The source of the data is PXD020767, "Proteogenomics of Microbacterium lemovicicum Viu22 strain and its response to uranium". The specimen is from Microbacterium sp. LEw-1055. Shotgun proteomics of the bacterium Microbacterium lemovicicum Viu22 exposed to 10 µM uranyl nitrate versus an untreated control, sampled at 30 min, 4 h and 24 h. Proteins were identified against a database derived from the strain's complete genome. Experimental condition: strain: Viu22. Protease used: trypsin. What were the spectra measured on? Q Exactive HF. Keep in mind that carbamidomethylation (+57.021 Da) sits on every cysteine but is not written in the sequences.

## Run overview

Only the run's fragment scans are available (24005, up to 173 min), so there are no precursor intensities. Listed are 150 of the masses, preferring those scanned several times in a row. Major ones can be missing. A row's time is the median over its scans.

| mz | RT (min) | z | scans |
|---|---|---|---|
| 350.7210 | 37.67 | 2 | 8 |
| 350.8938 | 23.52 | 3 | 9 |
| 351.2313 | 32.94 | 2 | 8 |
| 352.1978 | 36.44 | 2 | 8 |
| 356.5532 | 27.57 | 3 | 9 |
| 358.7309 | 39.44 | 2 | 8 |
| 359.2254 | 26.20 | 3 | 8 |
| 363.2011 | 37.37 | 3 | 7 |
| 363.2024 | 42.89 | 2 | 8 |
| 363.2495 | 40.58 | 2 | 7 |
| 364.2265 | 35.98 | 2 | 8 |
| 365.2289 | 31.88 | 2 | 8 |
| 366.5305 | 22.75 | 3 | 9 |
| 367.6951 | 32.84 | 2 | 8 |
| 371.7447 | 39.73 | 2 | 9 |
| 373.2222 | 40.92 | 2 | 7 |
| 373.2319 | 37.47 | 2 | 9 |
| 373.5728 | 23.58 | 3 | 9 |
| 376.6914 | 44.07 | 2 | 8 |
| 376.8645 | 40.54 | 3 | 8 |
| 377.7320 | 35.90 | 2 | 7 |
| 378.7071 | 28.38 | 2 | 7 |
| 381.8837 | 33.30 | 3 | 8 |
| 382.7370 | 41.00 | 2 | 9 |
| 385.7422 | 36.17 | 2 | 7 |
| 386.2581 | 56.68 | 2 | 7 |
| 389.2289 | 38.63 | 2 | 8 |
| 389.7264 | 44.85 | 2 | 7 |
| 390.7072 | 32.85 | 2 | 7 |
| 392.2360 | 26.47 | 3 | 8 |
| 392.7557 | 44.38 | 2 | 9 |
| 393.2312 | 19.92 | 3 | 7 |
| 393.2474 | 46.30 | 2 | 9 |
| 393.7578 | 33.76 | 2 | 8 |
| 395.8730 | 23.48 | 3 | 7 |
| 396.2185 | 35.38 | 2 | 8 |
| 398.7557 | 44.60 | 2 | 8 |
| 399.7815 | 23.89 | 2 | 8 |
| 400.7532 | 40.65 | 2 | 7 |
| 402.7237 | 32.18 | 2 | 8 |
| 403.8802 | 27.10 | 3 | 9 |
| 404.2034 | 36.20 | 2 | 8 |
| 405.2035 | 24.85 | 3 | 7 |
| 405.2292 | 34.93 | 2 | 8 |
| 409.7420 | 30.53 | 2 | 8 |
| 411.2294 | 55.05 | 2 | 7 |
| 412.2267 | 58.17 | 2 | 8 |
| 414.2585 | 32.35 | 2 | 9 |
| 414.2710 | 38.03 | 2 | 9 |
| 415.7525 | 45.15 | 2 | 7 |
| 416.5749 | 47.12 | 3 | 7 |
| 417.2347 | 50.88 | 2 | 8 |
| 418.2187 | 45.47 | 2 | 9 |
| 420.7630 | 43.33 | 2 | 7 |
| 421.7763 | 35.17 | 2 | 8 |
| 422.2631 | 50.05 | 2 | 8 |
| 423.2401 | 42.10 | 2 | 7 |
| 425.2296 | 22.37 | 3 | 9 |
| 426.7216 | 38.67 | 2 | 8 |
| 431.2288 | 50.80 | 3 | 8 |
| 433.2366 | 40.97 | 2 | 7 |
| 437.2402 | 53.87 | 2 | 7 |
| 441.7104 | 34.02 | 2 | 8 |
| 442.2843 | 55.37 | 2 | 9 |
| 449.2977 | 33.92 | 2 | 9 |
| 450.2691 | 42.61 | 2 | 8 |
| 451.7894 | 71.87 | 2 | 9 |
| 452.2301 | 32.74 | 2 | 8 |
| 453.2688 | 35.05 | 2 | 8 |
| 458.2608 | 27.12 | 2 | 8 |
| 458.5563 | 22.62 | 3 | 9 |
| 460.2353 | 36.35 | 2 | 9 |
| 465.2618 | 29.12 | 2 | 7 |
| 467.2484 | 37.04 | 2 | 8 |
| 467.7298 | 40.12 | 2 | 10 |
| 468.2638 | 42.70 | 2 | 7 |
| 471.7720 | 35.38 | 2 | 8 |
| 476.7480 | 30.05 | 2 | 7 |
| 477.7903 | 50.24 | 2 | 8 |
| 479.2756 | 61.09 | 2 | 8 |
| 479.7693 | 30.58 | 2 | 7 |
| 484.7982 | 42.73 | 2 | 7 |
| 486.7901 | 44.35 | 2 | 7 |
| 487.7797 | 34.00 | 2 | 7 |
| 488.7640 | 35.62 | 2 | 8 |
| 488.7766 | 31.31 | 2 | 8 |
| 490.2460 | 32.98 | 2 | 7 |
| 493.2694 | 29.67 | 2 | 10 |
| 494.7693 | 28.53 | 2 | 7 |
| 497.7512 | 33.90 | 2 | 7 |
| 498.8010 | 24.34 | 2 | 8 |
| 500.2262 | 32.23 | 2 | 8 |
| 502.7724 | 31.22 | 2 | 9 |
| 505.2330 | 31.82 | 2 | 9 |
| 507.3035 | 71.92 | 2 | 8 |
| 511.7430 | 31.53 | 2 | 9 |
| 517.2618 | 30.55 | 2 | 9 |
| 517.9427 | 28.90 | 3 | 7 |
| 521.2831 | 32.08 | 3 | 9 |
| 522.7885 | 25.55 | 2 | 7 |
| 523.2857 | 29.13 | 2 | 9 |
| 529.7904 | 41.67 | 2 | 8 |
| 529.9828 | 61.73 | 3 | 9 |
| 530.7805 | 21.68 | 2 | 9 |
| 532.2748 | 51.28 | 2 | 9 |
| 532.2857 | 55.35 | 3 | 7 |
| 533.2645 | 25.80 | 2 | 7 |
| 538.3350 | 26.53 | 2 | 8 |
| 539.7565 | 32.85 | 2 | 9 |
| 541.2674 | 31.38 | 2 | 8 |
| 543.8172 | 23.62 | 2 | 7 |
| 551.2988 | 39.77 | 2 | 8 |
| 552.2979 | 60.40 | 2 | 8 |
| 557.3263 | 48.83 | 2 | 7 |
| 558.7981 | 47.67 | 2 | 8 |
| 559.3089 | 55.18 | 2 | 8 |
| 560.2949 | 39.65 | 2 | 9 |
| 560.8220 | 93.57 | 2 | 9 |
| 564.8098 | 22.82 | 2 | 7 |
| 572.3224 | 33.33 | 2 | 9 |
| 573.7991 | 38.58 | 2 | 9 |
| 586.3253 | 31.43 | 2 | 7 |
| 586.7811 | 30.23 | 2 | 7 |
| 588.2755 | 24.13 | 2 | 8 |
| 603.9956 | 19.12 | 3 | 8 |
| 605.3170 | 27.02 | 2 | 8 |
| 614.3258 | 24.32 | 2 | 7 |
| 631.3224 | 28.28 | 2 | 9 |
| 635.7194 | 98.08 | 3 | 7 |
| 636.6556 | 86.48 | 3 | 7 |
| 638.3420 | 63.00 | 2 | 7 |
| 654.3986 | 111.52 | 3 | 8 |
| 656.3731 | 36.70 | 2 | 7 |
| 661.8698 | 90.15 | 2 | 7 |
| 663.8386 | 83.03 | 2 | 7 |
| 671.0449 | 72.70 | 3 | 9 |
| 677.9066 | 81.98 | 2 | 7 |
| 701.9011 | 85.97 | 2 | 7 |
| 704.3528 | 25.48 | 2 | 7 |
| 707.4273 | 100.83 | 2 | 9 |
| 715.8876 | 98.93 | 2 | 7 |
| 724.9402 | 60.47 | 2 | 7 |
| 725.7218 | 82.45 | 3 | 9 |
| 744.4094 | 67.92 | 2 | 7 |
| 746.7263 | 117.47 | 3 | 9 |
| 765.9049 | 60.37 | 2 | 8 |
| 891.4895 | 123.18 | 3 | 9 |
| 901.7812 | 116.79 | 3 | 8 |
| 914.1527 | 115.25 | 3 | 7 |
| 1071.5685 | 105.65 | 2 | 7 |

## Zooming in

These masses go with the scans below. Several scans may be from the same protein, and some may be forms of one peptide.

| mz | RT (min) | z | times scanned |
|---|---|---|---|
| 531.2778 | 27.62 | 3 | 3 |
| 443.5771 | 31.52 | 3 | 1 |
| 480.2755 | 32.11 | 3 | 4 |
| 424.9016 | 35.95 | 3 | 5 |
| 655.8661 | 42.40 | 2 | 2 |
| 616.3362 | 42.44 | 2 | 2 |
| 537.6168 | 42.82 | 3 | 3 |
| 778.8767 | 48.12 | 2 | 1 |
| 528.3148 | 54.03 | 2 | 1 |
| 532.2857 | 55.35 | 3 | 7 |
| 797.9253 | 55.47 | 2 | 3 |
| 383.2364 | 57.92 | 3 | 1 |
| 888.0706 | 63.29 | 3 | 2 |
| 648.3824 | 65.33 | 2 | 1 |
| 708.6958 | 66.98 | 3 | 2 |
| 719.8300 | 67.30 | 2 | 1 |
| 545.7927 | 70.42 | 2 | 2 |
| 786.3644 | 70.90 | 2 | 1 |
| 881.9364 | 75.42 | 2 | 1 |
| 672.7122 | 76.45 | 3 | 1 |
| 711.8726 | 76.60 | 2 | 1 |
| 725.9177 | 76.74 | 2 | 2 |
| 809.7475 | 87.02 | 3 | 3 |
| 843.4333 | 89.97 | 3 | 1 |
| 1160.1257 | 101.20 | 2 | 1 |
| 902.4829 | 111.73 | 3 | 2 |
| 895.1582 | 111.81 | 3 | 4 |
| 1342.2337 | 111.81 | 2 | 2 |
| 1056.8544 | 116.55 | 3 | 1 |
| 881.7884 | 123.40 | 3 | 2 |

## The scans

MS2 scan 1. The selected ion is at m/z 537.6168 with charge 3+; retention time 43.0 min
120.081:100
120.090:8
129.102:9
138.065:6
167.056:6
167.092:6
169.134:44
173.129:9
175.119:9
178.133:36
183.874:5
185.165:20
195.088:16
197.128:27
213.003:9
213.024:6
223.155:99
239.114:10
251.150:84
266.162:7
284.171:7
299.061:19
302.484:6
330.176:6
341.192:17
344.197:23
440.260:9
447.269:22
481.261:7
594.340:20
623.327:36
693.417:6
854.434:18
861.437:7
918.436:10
Matched peaks: 284.171 is y2 +HK; 341.192 is y3 +G; 440.260 is y4 +V; 918.436 is y8; 251.150 is b2 +HI; 447.269 is b4 +PV; 594.340 is b5 +F; 693.417 is b6 +V; 129.102 is y1-H2O; 266.162 is y2-H2O; 854.434 is y8-CH4SO; 623.327 is y11-H2O 2+; 223.155 is a2; 167.092 is int(GH-CO); 169.134 is int(PV-CO); 195.088 is int(GH); 197.128 is int(PV); 344.197 is int(PVF); 120.081 is immonium F
Suggested sequence: HIPVFVTETM[Oxidation]VGHK
Confidence: firm

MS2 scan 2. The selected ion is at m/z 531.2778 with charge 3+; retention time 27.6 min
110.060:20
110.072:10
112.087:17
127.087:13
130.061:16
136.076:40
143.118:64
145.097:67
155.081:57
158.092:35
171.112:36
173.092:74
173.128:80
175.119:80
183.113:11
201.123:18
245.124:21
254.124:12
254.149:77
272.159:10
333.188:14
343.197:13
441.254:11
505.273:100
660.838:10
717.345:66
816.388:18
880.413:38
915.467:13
Matched peaks: 175.119 is y1 +R; 333.188 is y3 +AS; 505.273 is y5 +AT; 717.345 is y7 +PD; 880.413 is y8 +Y; 660.838 is y12 2+; 173.092 is b2 +AT; 272.159 is b3 +V; 343.197 is b4 +A; 158.092 is y1-NH3; 245.124 is y2-NH3; 155.081 is b2-H2O; 254.149 is b3-H2O; 145.097 is a2; 143.118 is int(VA-CO); 171.112 is int(VA); 173.128 is int(TV-CO); 183.113 is int(TV-H2O); 201.123 is int(TV); 441.254 is int(AVNR); 112.087 is immonium R-NH3; 136.076 is immonium Y
Suggested sequence: ATVAVNRYPDATASR
Confidence: firm

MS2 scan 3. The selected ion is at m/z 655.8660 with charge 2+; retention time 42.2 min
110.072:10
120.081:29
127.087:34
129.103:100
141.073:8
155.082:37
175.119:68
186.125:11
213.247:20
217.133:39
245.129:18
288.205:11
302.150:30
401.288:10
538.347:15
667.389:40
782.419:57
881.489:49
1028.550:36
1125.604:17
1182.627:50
Matched peaks: 175.119 is y1 +R; 288.205 is y2 +L; 401.288 is y3 +L; 538.347 is y4 +H; 667.389 is y5 +E; 782.419 is y6 +D; 881.489 is y7 +V; 1028.550 is y8 +F; 1125.604 is y9 +P; 1182.627 is y10 +G; 186.125 is b2 +KG; 127.087 is int(GP-CO); 155.082 is int(GP); 217.133 is int(PF-CO); 245.129 is int(PF); 302.150 is int(GPF); 110.072 is immonium H; 120.081 is immonium F
Suggested sequence: KGPFVDEHLLR
Confidence: firm

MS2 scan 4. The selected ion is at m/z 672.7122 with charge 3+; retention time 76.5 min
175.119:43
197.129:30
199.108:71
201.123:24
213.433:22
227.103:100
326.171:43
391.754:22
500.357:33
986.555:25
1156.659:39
Matched peaks: 175.119 is y1 +R; 500.357 is y4 +LLV; 986.555 is y9; 1156.659 is y11 +GL; 197.129 is b2 +VP; 326.171 is b3 +E; 199.108 is int(PE-CO); 201.123 is int(LS); 227.103 is int(PE)
Suggested sequence: VPEVVQAHGLSGQVDLLVR
Confidence: good

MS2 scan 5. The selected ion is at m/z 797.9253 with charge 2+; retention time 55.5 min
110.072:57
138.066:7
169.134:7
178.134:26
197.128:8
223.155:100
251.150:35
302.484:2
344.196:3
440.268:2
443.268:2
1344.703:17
Matched peaks: 440.268 is y4; 1344.703 is y12; 251.150 is b2 +HI; 223.155 is a2; 169.134 is int(PV-CO); 197.128 is int(PV); 344.196 is int(PVF); 443.268 is int(PVFV); 110.072 is immonium H
Suggested sequence: HIPVFVTETMVGHK
Confidence: tentative

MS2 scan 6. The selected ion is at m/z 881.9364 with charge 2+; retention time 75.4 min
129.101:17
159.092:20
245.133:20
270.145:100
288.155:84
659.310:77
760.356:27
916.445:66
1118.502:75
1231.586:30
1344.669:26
Matched peaks: 659.310 is y6; 760.356 is y7 +T; 916.445 is y9 +GV; 1118.502 is y11 +SD; 1231.586 is y12 +L; 1344.669 is y13 +L; 288.155 is b3 +SSL; 270.145 is b3-H2O; 245.133 is int(LM)
Suggested sequence: SSLMLLSDGVTPSNEGR
Confidence: good

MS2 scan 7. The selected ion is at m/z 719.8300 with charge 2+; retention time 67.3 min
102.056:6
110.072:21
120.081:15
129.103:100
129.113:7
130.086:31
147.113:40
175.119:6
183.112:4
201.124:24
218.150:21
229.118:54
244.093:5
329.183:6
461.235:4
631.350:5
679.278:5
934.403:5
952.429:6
Matched peaks: none made
Suggested sequence: unassigned

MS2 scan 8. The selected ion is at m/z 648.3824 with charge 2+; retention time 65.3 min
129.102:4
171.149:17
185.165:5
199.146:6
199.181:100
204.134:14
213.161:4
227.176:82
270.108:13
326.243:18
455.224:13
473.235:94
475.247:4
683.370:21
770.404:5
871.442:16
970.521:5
Matched peaks: 204.134 is y2 +GK; 473.235 is y5 +PGD; 683.370 is y7 +PL; 770.404 is y8 +S; 871.442 is y9 +T; 970.521 is y10 +V; 227.176 is b2 +II; 326.243 is b3 +V; 129.102 is y1-H2O; 455.224 is y5-H2O; 199.181 is a2; 171.149 is int(VV-CO); 185.165 is int(IV-CO); 199.146 is int(VV); 213.161 is int(IV); 270.108 is int(PGD)
Suggested sequence: IIVVTSPLPGDGK
Confidence: firm

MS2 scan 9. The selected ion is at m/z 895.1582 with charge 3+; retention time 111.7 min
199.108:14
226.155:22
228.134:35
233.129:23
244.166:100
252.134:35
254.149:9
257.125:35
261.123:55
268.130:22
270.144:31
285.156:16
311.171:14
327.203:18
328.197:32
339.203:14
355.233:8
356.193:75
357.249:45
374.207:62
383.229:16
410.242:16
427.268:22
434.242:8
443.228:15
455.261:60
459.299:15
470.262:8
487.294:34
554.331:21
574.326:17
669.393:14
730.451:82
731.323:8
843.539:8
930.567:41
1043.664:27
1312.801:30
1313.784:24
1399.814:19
Matched peaks: 244.166 is y2 +PK; 357.249 is y3 +L; 730.451 is y6 +PYI; 843.539 is y7 +L; 930.567 is y8 +S; 1043.664 is y9 +L; 1312.801 is y12 +PTA; 1399.814 is y13 +S; 228.134 is b3 +GAV; 285.156 is b4 +G; 356.193 is b5 +A; 455.261 is b6 +V; 554.331 is b7 +V; 226.155 is y2-H2O; 328.197 is a5; 427.268 is a6; 199.108 is int(PT); 233.129 is int(PY-CO); 252.134 is int(PTA-H2O); 261.123 is int(PY); 270.144 is int(PTA); 327.203 is int(VGAV); 374.207 is int(LPY); 383.229 is int(PTAL); 470.262 is int(PTALS); 487.294 is int(LPYI)
Suggested sequence: GAVGAVVGTEDASAVSPTALSLPYILPK
Confidence: good

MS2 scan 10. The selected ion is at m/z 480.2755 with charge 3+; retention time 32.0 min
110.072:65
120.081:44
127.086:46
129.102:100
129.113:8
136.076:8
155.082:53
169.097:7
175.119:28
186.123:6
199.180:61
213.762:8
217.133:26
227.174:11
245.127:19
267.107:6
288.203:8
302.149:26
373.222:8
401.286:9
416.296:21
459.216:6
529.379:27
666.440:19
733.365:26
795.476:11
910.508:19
Compared with scan 3, this peptide measures about 128.09 Da heavier. The peaks in common include scan 3's b2. Moved by the same mass: that scan's y2 to 416.296 (y3 here), y3 to 529.379 (y4 here), y4 to 666.440 (y5 here), y5 to 795.476 (y6 here), y6 to 910.508 (y7 here).
Matched peaks: 416.296 is y3 +LRK; 529.379 is y4 +L; 666.440 is y5 +H; 795.476 is y6 +E; 910.508 is y7 +D; 186.123 is b2 +KG; 129.102 is y1-H2O; 169.097 is b2-NH3; 302.149 is int(GPF); 110.072 is immonium H; 120.081 is immonium F; 129.113 is immonium R
Suggested sequence: KGPFVDEHLLRK
Confidence: firm

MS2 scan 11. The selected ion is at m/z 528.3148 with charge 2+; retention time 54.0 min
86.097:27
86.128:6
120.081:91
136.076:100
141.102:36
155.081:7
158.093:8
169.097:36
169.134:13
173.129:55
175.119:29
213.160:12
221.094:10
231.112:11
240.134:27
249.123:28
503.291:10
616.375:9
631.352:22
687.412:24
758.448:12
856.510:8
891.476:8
Matched peaks: 175.119 is y1 +R; 503.291 is y4 +SQL; 616.375 is y5 +L; 687.412 is y6 +A; 758.448 is y7 +A; 158.093 is y1-NH3; 173.129 is a2; 240.134 is int(PAA); 86.097 is immonium L/I
Suggested sequence: TVPAALSQLR
Confidence: firm

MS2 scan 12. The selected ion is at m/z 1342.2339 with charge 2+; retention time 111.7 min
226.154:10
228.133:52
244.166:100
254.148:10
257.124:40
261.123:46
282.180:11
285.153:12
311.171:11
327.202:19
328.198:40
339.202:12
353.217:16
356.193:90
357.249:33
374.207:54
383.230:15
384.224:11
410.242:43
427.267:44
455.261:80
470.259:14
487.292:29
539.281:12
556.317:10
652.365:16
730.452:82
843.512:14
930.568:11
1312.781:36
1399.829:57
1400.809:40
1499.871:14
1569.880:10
The same neutral mass as scan 9, in a different charge state and at about the same time. The peaks in common include that scan's b5, b6, y2, y3, y6, y8, y12 and y13.
Matched peaks: 244.166 is y2 +PK; 357.249 is y3 +L; 730.452 is y6 +PYI; 930.568 is y8 +SL; 1312.781 is y12; 1399.829 is y13 +S; 228.133 is b3 +GAV; 285.153 is b4 +G; 356.193 is b5 +A; 455.261 is b6 +V; 226.154 is y2-H2O; 328.198 is a5; 427.267 is a6; 261.123 is int(PY); 327.202 is int(VGAV); 374.207 is int(LPY); 383.230 is int(PTAL); 470.259 is int(PTALS); 487.292 is int(LPYI)
Suggested sequence: GAVGAVVGTEDASAVSPTALSLPYILPK
Confidence: good

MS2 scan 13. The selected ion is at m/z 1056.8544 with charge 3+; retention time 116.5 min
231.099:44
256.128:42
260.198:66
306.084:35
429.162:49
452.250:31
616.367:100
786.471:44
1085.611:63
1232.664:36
Matched peaks: 260.198 is y2 +LK; 616.367 is y6; 786.471 is y8 +GL; 1085.611 is y11 +ADL; 1232.664 is y12 +F; 429.162 is b4-H2O; 231.099 is int(ET); 256.128 is int(PAS)
Suggested sequence: SETEYPAAAETSTEPASLTFADLGLGEAVLK
Confidence: tentative

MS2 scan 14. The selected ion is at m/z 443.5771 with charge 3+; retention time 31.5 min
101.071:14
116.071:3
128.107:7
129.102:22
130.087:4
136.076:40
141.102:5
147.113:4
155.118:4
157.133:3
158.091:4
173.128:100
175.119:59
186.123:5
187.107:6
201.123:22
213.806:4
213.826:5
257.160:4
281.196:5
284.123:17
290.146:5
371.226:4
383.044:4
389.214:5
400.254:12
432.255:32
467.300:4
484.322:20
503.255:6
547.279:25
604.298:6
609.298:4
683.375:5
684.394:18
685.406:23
Matched peaks: 175.119 is y1 +R; 432.255 is y4 +GTV; 547.279 is y5 +D; 186.123 is b2 +GK; 400.254 is b4 +LT; 683.375 is b7 +PAD; 158.091 is y1-NH3; 257.160 is y2-NH3; 281.196 is b3-H2O; 141.102 is b3-H2O 2+; 284.123 is int(PAD)
Suggested sequence: GKLTPADVDGTVR
Confidence: firm

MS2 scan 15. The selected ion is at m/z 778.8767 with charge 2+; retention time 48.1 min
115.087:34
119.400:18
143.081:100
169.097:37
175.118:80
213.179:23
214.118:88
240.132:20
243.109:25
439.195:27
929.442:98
Matched peaks: 175.118 is y1 +R; 929.442 is y7; 143.081 is b2 +AA; 214.118 is b3 +A; 439.195 is b6-NH3; 115.087 is a2; 243.109 is int(ANG)
Suggested sequence: AAAANGATPQEWVDR
Confidence: good

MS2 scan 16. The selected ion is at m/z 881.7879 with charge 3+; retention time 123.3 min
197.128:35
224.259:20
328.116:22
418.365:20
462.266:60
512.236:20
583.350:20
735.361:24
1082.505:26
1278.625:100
Matched peaks: 462.266 is y4; 735.361 is y7 +GTD; 1082.505 is y10 +FEA; 1278.625 is y12 +PV; 583.350 is b6; 197.128 is int(PV); 512.236 is int(PDDIA)
Suggested sequence: LEAGVLPDDIASALPVFEAGTDVSTR
Confidence: tentative

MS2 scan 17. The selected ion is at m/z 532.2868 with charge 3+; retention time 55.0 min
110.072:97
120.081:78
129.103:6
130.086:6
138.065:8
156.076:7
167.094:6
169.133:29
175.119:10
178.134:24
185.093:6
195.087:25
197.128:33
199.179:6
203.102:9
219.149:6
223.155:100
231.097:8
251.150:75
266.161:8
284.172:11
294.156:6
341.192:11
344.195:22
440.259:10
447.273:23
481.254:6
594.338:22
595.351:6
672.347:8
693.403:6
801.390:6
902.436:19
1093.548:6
Relative to scan 1, the neutral mass is about 15.99 Da lighter. The peaks in common include scan 1's b2, b4, b5, b6, y2, y3 and y4. Moved by the same mass: that scan's y8 to 902.436.
Matched peaks: 284.172 is y2 +HK; 341.192 is y3 +G; 440.259 is y4 +V; 672.347 is y6 +TM; 801.390 is y7 +E; 902.436 is y8 +T; 251.150 is b2 +HI; 447.273 is b4 +PV; 594.338 is b5 +F; 693.403 is b6 +V; 129.103 is y1-H2O; 130.086 is y1-NH3; 266.161 is y2-H2O; 223.155 is a2; 167.094 is int(GH-CO); 169.133 is int(PV-CO); 195.087 is int(GH); 197.128 is int(PV); 203.102 is int(TE-CO); 231.097 is int(TE); 294.156 is int(VGH); 344.195 is int(PVF); 110.072 is immonium H; 120.081 is immonium F
Suggested sequence: HIPVFVTETMVGHK
Confidence: firm

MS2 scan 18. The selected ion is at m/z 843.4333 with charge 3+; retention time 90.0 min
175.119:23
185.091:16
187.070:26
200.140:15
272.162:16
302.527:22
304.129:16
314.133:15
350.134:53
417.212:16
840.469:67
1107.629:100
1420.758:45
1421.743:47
Matched peaks: 175.119 is y1 +R; 840.469 is y7; 1107.629 is y10 +PAV; 1420.758 is y13 +PSE; 187.070 is b2 +EG; 350.134 is b3 +Y; 200.140 is y3-NH3 2+; 185.091 is int(PS); 272.162 is int(TIG); 314.133 is int(PSE)
Suggested sequence: EGYICTIGITPSEPAVGFGYIKR
Confidence: good

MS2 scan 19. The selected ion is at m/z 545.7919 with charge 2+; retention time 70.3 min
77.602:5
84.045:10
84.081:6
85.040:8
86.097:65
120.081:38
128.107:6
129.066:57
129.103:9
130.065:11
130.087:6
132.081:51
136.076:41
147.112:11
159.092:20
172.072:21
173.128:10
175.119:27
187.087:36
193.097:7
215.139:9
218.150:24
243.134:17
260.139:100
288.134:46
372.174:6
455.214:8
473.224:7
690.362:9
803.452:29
Matched peaks: 147.112 is y1 +K; 218.150 is y2 +A; 690.362 is y6; 803.452 is y7 +L; 288.134 is b2 +TW; 129.103 is y1-H2O; 130.087 is y1-NH3; 260.139 is a2; 215.139 is int(TL); 243.134 is int(LE); 372.174 is int(LEE); 473.224 is int(LEET); 84.045 is immonium E-H2O; 84.081 is immonium K-NH3; 86.097 is immonium L/I; 159.092 is immonium W
Suggested sequence: TWLEETLAK
Confidence: firm

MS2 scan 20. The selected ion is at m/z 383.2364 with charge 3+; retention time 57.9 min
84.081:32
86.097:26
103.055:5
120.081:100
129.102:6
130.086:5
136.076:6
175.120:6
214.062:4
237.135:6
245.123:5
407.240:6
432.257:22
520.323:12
Matched peaks: 175.120 is y1 +R; 432.257 is y4 +GIS; 237.135 is b2 +VH; 407.240 is b4 +LG; 520.323 is b5 +I; 245.123 is y2-NH3; 86.097 is immonium L/I
Suggested sequence: VHLGIPVGISR
Confidence: firm

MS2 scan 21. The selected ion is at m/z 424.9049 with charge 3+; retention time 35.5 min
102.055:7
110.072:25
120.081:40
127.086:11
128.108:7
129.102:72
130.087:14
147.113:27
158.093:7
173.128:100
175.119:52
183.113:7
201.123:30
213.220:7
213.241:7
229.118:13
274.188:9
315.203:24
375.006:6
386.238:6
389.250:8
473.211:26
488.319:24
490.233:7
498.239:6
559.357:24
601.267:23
Matched peaks: 175.119 is y1 +R; 274.188 is y2 +V; 488.319 is y4 +TL; 559.357 is y5 +A; 473.211 is b4; 601.267 is b5 +Q; 158.093 is y1-NH3
Suggested sequence: SRNDQIATLVR
Confidence: firm

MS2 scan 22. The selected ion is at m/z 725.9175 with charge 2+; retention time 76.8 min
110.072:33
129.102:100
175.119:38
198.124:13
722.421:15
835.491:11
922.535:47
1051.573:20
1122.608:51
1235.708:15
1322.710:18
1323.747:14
Matched peaks: 175.119 is y1 +R; 722.421 is y6; 835.491 is y7 +I; 922.535 is y8 +S; 1051.573 is y9 +E; 1122.608 is y10 +A; 1235.708 is y11 +I; 1322.710 is y12 +S; 198.124 is b2-H2O
Suggested sequence: KSIAESIVYTALR
Confidence: firm

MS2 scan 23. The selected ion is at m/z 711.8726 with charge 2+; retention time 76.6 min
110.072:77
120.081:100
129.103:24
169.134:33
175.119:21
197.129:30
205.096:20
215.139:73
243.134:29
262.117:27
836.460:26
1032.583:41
Matched peaks: 175.119 is y1 +R; 836.460 is y8; 1032.583 is y10 +PV; 205.096 is b2 +FG; 262.117 is b3 +G; 169.134 is int(PV-CO); 197.129 is int(PV); 215.139 is int(LT); 120.081 is immonium F
Suggested sequence: FGGEPVAAALTAYR
Confidence: good

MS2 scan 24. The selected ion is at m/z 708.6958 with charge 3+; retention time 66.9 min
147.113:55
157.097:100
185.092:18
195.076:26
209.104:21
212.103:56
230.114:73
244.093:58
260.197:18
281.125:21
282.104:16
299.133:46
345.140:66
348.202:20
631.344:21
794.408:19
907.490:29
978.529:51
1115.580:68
Matched peaks: 147.113 is y1 +K; 260.197 is y2 +L; 631.344 is y6; 794.408 is y7 +Y; 907.490 is y8 +L; 978.529 is y9 +A; 1115.580 is y10 +H; 157.097 is b2 +GV; 185.092 is int(PS); 209.104 is int(HA); 212.103 is int(NP); 230.114 is int(TQ); 244.093 is int(QD); 281.125 is int(PSN-H2O); 299.133 is int(PSN); 345.140 is int(TQD); 348.202 is int(PIH)
Suggested sequence: GVTQDPSNPIHALYGENALK
Confidence: good

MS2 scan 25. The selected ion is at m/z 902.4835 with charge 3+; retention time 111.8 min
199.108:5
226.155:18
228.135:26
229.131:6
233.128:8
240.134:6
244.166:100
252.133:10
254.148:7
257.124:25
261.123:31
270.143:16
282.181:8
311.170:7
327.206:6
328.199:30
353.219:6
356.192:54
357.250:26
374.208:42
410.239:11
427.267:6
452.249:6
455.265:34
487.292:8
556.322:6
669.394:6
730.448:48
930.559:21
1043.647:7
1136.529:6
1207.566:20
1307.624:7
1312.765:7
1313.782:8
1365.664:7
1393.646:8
Matched peaks: 244.166 is y2 +PK; 357.250 is y3 +L; 730.448 is y6 +PYI; 930.559 is y8 +SL; 1043.647 is y9 +L; 1312.765 is y12 +PTA; 228.135 is b3 +GAV; 356.192 is b5 +GA; 455.265 is b6 +V; 1136.529 is b13; 1207.566 is b14 +A; 1393.646 is b16 +VS; 226.155 is y2-H2O; 328.199 is a5; 427.267 is a6; 1365.664 is a16; 199.108 is int(PT); 233.128 is int(PY-CO); 252.133 is int(PTA-H2O); 261.123 is int(PY); 270.143 is int(PTA); 374.208 is int(LPY); 487.292 is int(LPYI)
Suggested sequence: GAVGAVVGTEDASAVSPTALSLPYILPK, carrying a sodium ion in place of a proton (+21.982 Da) at an undetermined site
Confidence: tentative

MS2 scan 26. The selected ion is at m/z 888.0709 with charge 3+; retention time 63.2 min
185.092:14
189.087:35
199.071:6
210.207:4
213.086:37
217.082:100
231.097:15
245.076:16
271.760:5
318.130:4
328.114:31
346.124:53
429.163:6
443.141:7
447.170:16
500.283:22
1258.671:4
Matched peaks: 500.283 is y4; 1258.671 is y11; 217.082 is b2 +TD; 346.124 is b3 +E; 447.170 is b4 +T; 199.071 is b2-H2O; 328.114 is b3-H2O; 429.163 is b4-H2O; 189.087 is a2; 318.130 is a3; 185.092 is int(PD-CO); 213.086 is int(PD); 231.097 is int(ET); 245.076 is int(DE); 443.141 is int(PDDD)
Suggested sequence: TDETPDDDTLADDTATETRVPLDR
Confidence: tentative

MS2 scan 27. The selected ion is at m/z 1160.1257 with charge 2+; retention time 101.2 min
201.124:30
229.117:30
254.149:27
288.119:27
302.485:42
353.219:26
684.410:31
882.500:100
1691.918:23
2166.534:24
Matched peaks: 684.410 is y7; 882.500 is y9 +PT; 229.117 is b2 +EV; 201.124 is a2; 254.149 is int(PGV); 288.119 is int(SEA); 353.219 is int(PGVV)
Suggested sequence: EVLSEAPGVVLDEVPTPLQAAGK
Confidence: tentative

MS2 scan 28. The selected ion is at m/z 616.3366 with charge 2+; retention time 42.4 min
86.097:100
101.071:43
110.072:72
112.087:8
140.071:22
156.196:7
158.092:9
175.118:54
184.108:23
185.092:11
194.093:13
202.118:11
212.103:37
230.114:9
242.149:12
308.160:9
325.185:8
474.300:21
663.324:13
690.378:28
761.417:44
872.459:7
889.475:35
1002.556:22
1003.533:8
Matched peaks: 175.118 is y1 +R; 474.300 is y4 +SLV; 690.378 is y6 +SE; 761.417 is y7 +A; 889.475 is y8 +Q; 1002.556 is y9 +L; 230.114 is b2 +QT; 158.092 is y1-NH3; 872.459 is y8-NH3; 212.103 is b2-H2O; 325.185 is b3-H2O; 101.071 is a1; 202.118 is a2; 242.149 is int(LQ); 86.097 is immonium L/I; 112.087 is immonium R-NH3
Suggested sequence: QTLQASESLVR
Confidence: firm

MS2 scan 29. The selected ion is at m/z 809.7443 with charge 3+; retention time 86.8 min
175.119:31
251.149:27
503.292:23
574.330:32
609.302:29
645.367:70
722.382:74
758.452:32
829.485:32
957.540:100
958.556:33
Matched peaks: 175.119 is y1 +R; 503.292 is y5; 574.330 is y6 +A; 645.367 is y7 +A; 758.452 is y8 +I; 829.485 is y9 +A; 957.540 is y11 +GA; 251.149 is b2 +HI; 609.302 is b6; 722.382 is b7 +I
Suggested sequence: HIDTAAIYGNEEGVGAAIAASGLAR
Confidence: good

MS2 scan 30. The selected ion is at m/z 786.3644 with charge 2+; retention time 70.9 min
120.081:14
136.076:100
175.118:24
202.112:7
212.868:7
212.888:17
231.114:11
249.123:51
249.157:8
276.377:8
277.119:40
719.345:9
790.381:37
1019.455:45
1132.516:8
Matched peaks: 175.118 is y1 +R; 719.345 is y6; 790.381 is y7 +A; 1019.455 is y9 +ND; 277.119 is b2 +EF; 249.123 is a2; 120.081 is immonium F; 136.076 is immonium Y
Suggested sequence: EFYINDAGVQMER
Confidence: good

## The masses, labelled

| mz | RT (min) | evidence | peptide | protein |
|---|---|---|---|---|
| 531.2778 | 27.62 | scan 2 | ATVAVNRYPDATASR | - |
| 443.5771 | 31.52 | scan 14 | GKLTPADVDGTVR | - |
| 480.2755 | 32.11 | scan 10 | KGPFVDEHLLRK | rpsS |
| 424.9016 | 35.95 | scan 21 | SRNDQIATLVR | argH |
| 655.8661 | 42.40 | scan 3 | KGPFVDEHLLR | rpsS |
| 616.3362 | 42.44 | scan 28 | QTLQASESLVR | - |
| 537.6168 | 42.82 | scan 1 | HIPVFVTETM[Oxidation]VGHK | rpsS |
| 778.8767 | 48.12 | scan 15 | AAAANGATPQEWVDR | - |
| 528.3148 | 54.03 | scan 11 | TVPAALSQLR | - |
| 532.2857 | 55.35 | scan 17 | HIPVFVTETMVGHK | rpsS |
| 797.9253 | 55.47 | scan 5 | HIPVFVTETMVGHK (uncertain) | rpsS, if the peptide is right |
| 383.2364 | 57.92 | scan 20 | VHLGIPVGISR | - |
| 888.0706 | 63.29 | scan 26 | TDETPDDDTLADDTATETRVPLDR (uncertain) | - |
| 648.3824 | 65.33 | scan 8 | IIVVTSPLPGDGK | - |
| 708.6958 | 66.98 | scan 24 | GVTQDPSNPIHALYGENALK | - |
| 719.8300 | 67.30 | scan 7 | unassigned | - |
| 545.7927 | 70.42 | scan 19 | TWLEETLAK | - |
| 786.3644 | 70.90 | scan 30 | EFYINDAGVQMER | - |
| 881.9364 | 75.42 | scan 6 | SSLMLLSDGVTPSNEGR | - |
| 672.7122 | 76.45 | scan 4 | VPEVVQAHGLSGQVDLLVR | - |
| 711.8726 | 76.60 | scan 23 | FGGEPVAAALTAYR | - |
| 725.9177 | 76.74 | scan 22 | KSIAESIVYTALR | - |
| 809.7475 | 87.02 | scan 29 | HIDTAAIYGNEEGVGAAIAASGLAR | - |
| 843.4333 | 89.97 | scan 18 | EGYICTIGITPSEPAVGFGYIKR | - |
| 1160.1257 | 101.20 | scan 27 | EVLSEAPGVVLDEVPTPLQAAGK (uncertain) | - |
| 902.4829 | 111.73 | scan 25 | GAVGAVVGTEDASAVSPTALSLPYILPK plus a sodium ion in place of a proton (+21.982 Da), site not determined (only a guess) | - |
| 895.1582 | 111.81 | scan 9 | GAVGAVVGTEDASAVSPTALSLPYILPK | - |
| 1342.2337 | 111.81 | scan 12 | GAVGAVVGTEDASAVSPTALSLPYILPK | - |
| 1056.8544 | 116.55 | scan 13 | SETEYPAAAETSTEPASLTFADLGLGEAVLK (uncertain) | - |
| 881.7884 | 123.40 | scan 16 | LEAGVLPDDIASALPVFEAGTDVSTR (uncertain) | - |

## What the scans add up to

- Scans 1, 3, 10 and 17: 3 peptides of Small ribosomal subunit protein uS19 (rpsS, A0A147EWT3, Microbacterium testaceum). These scans cover residues 7-18 and 57-70 of its 93 residues. Scan 5 may belong here too.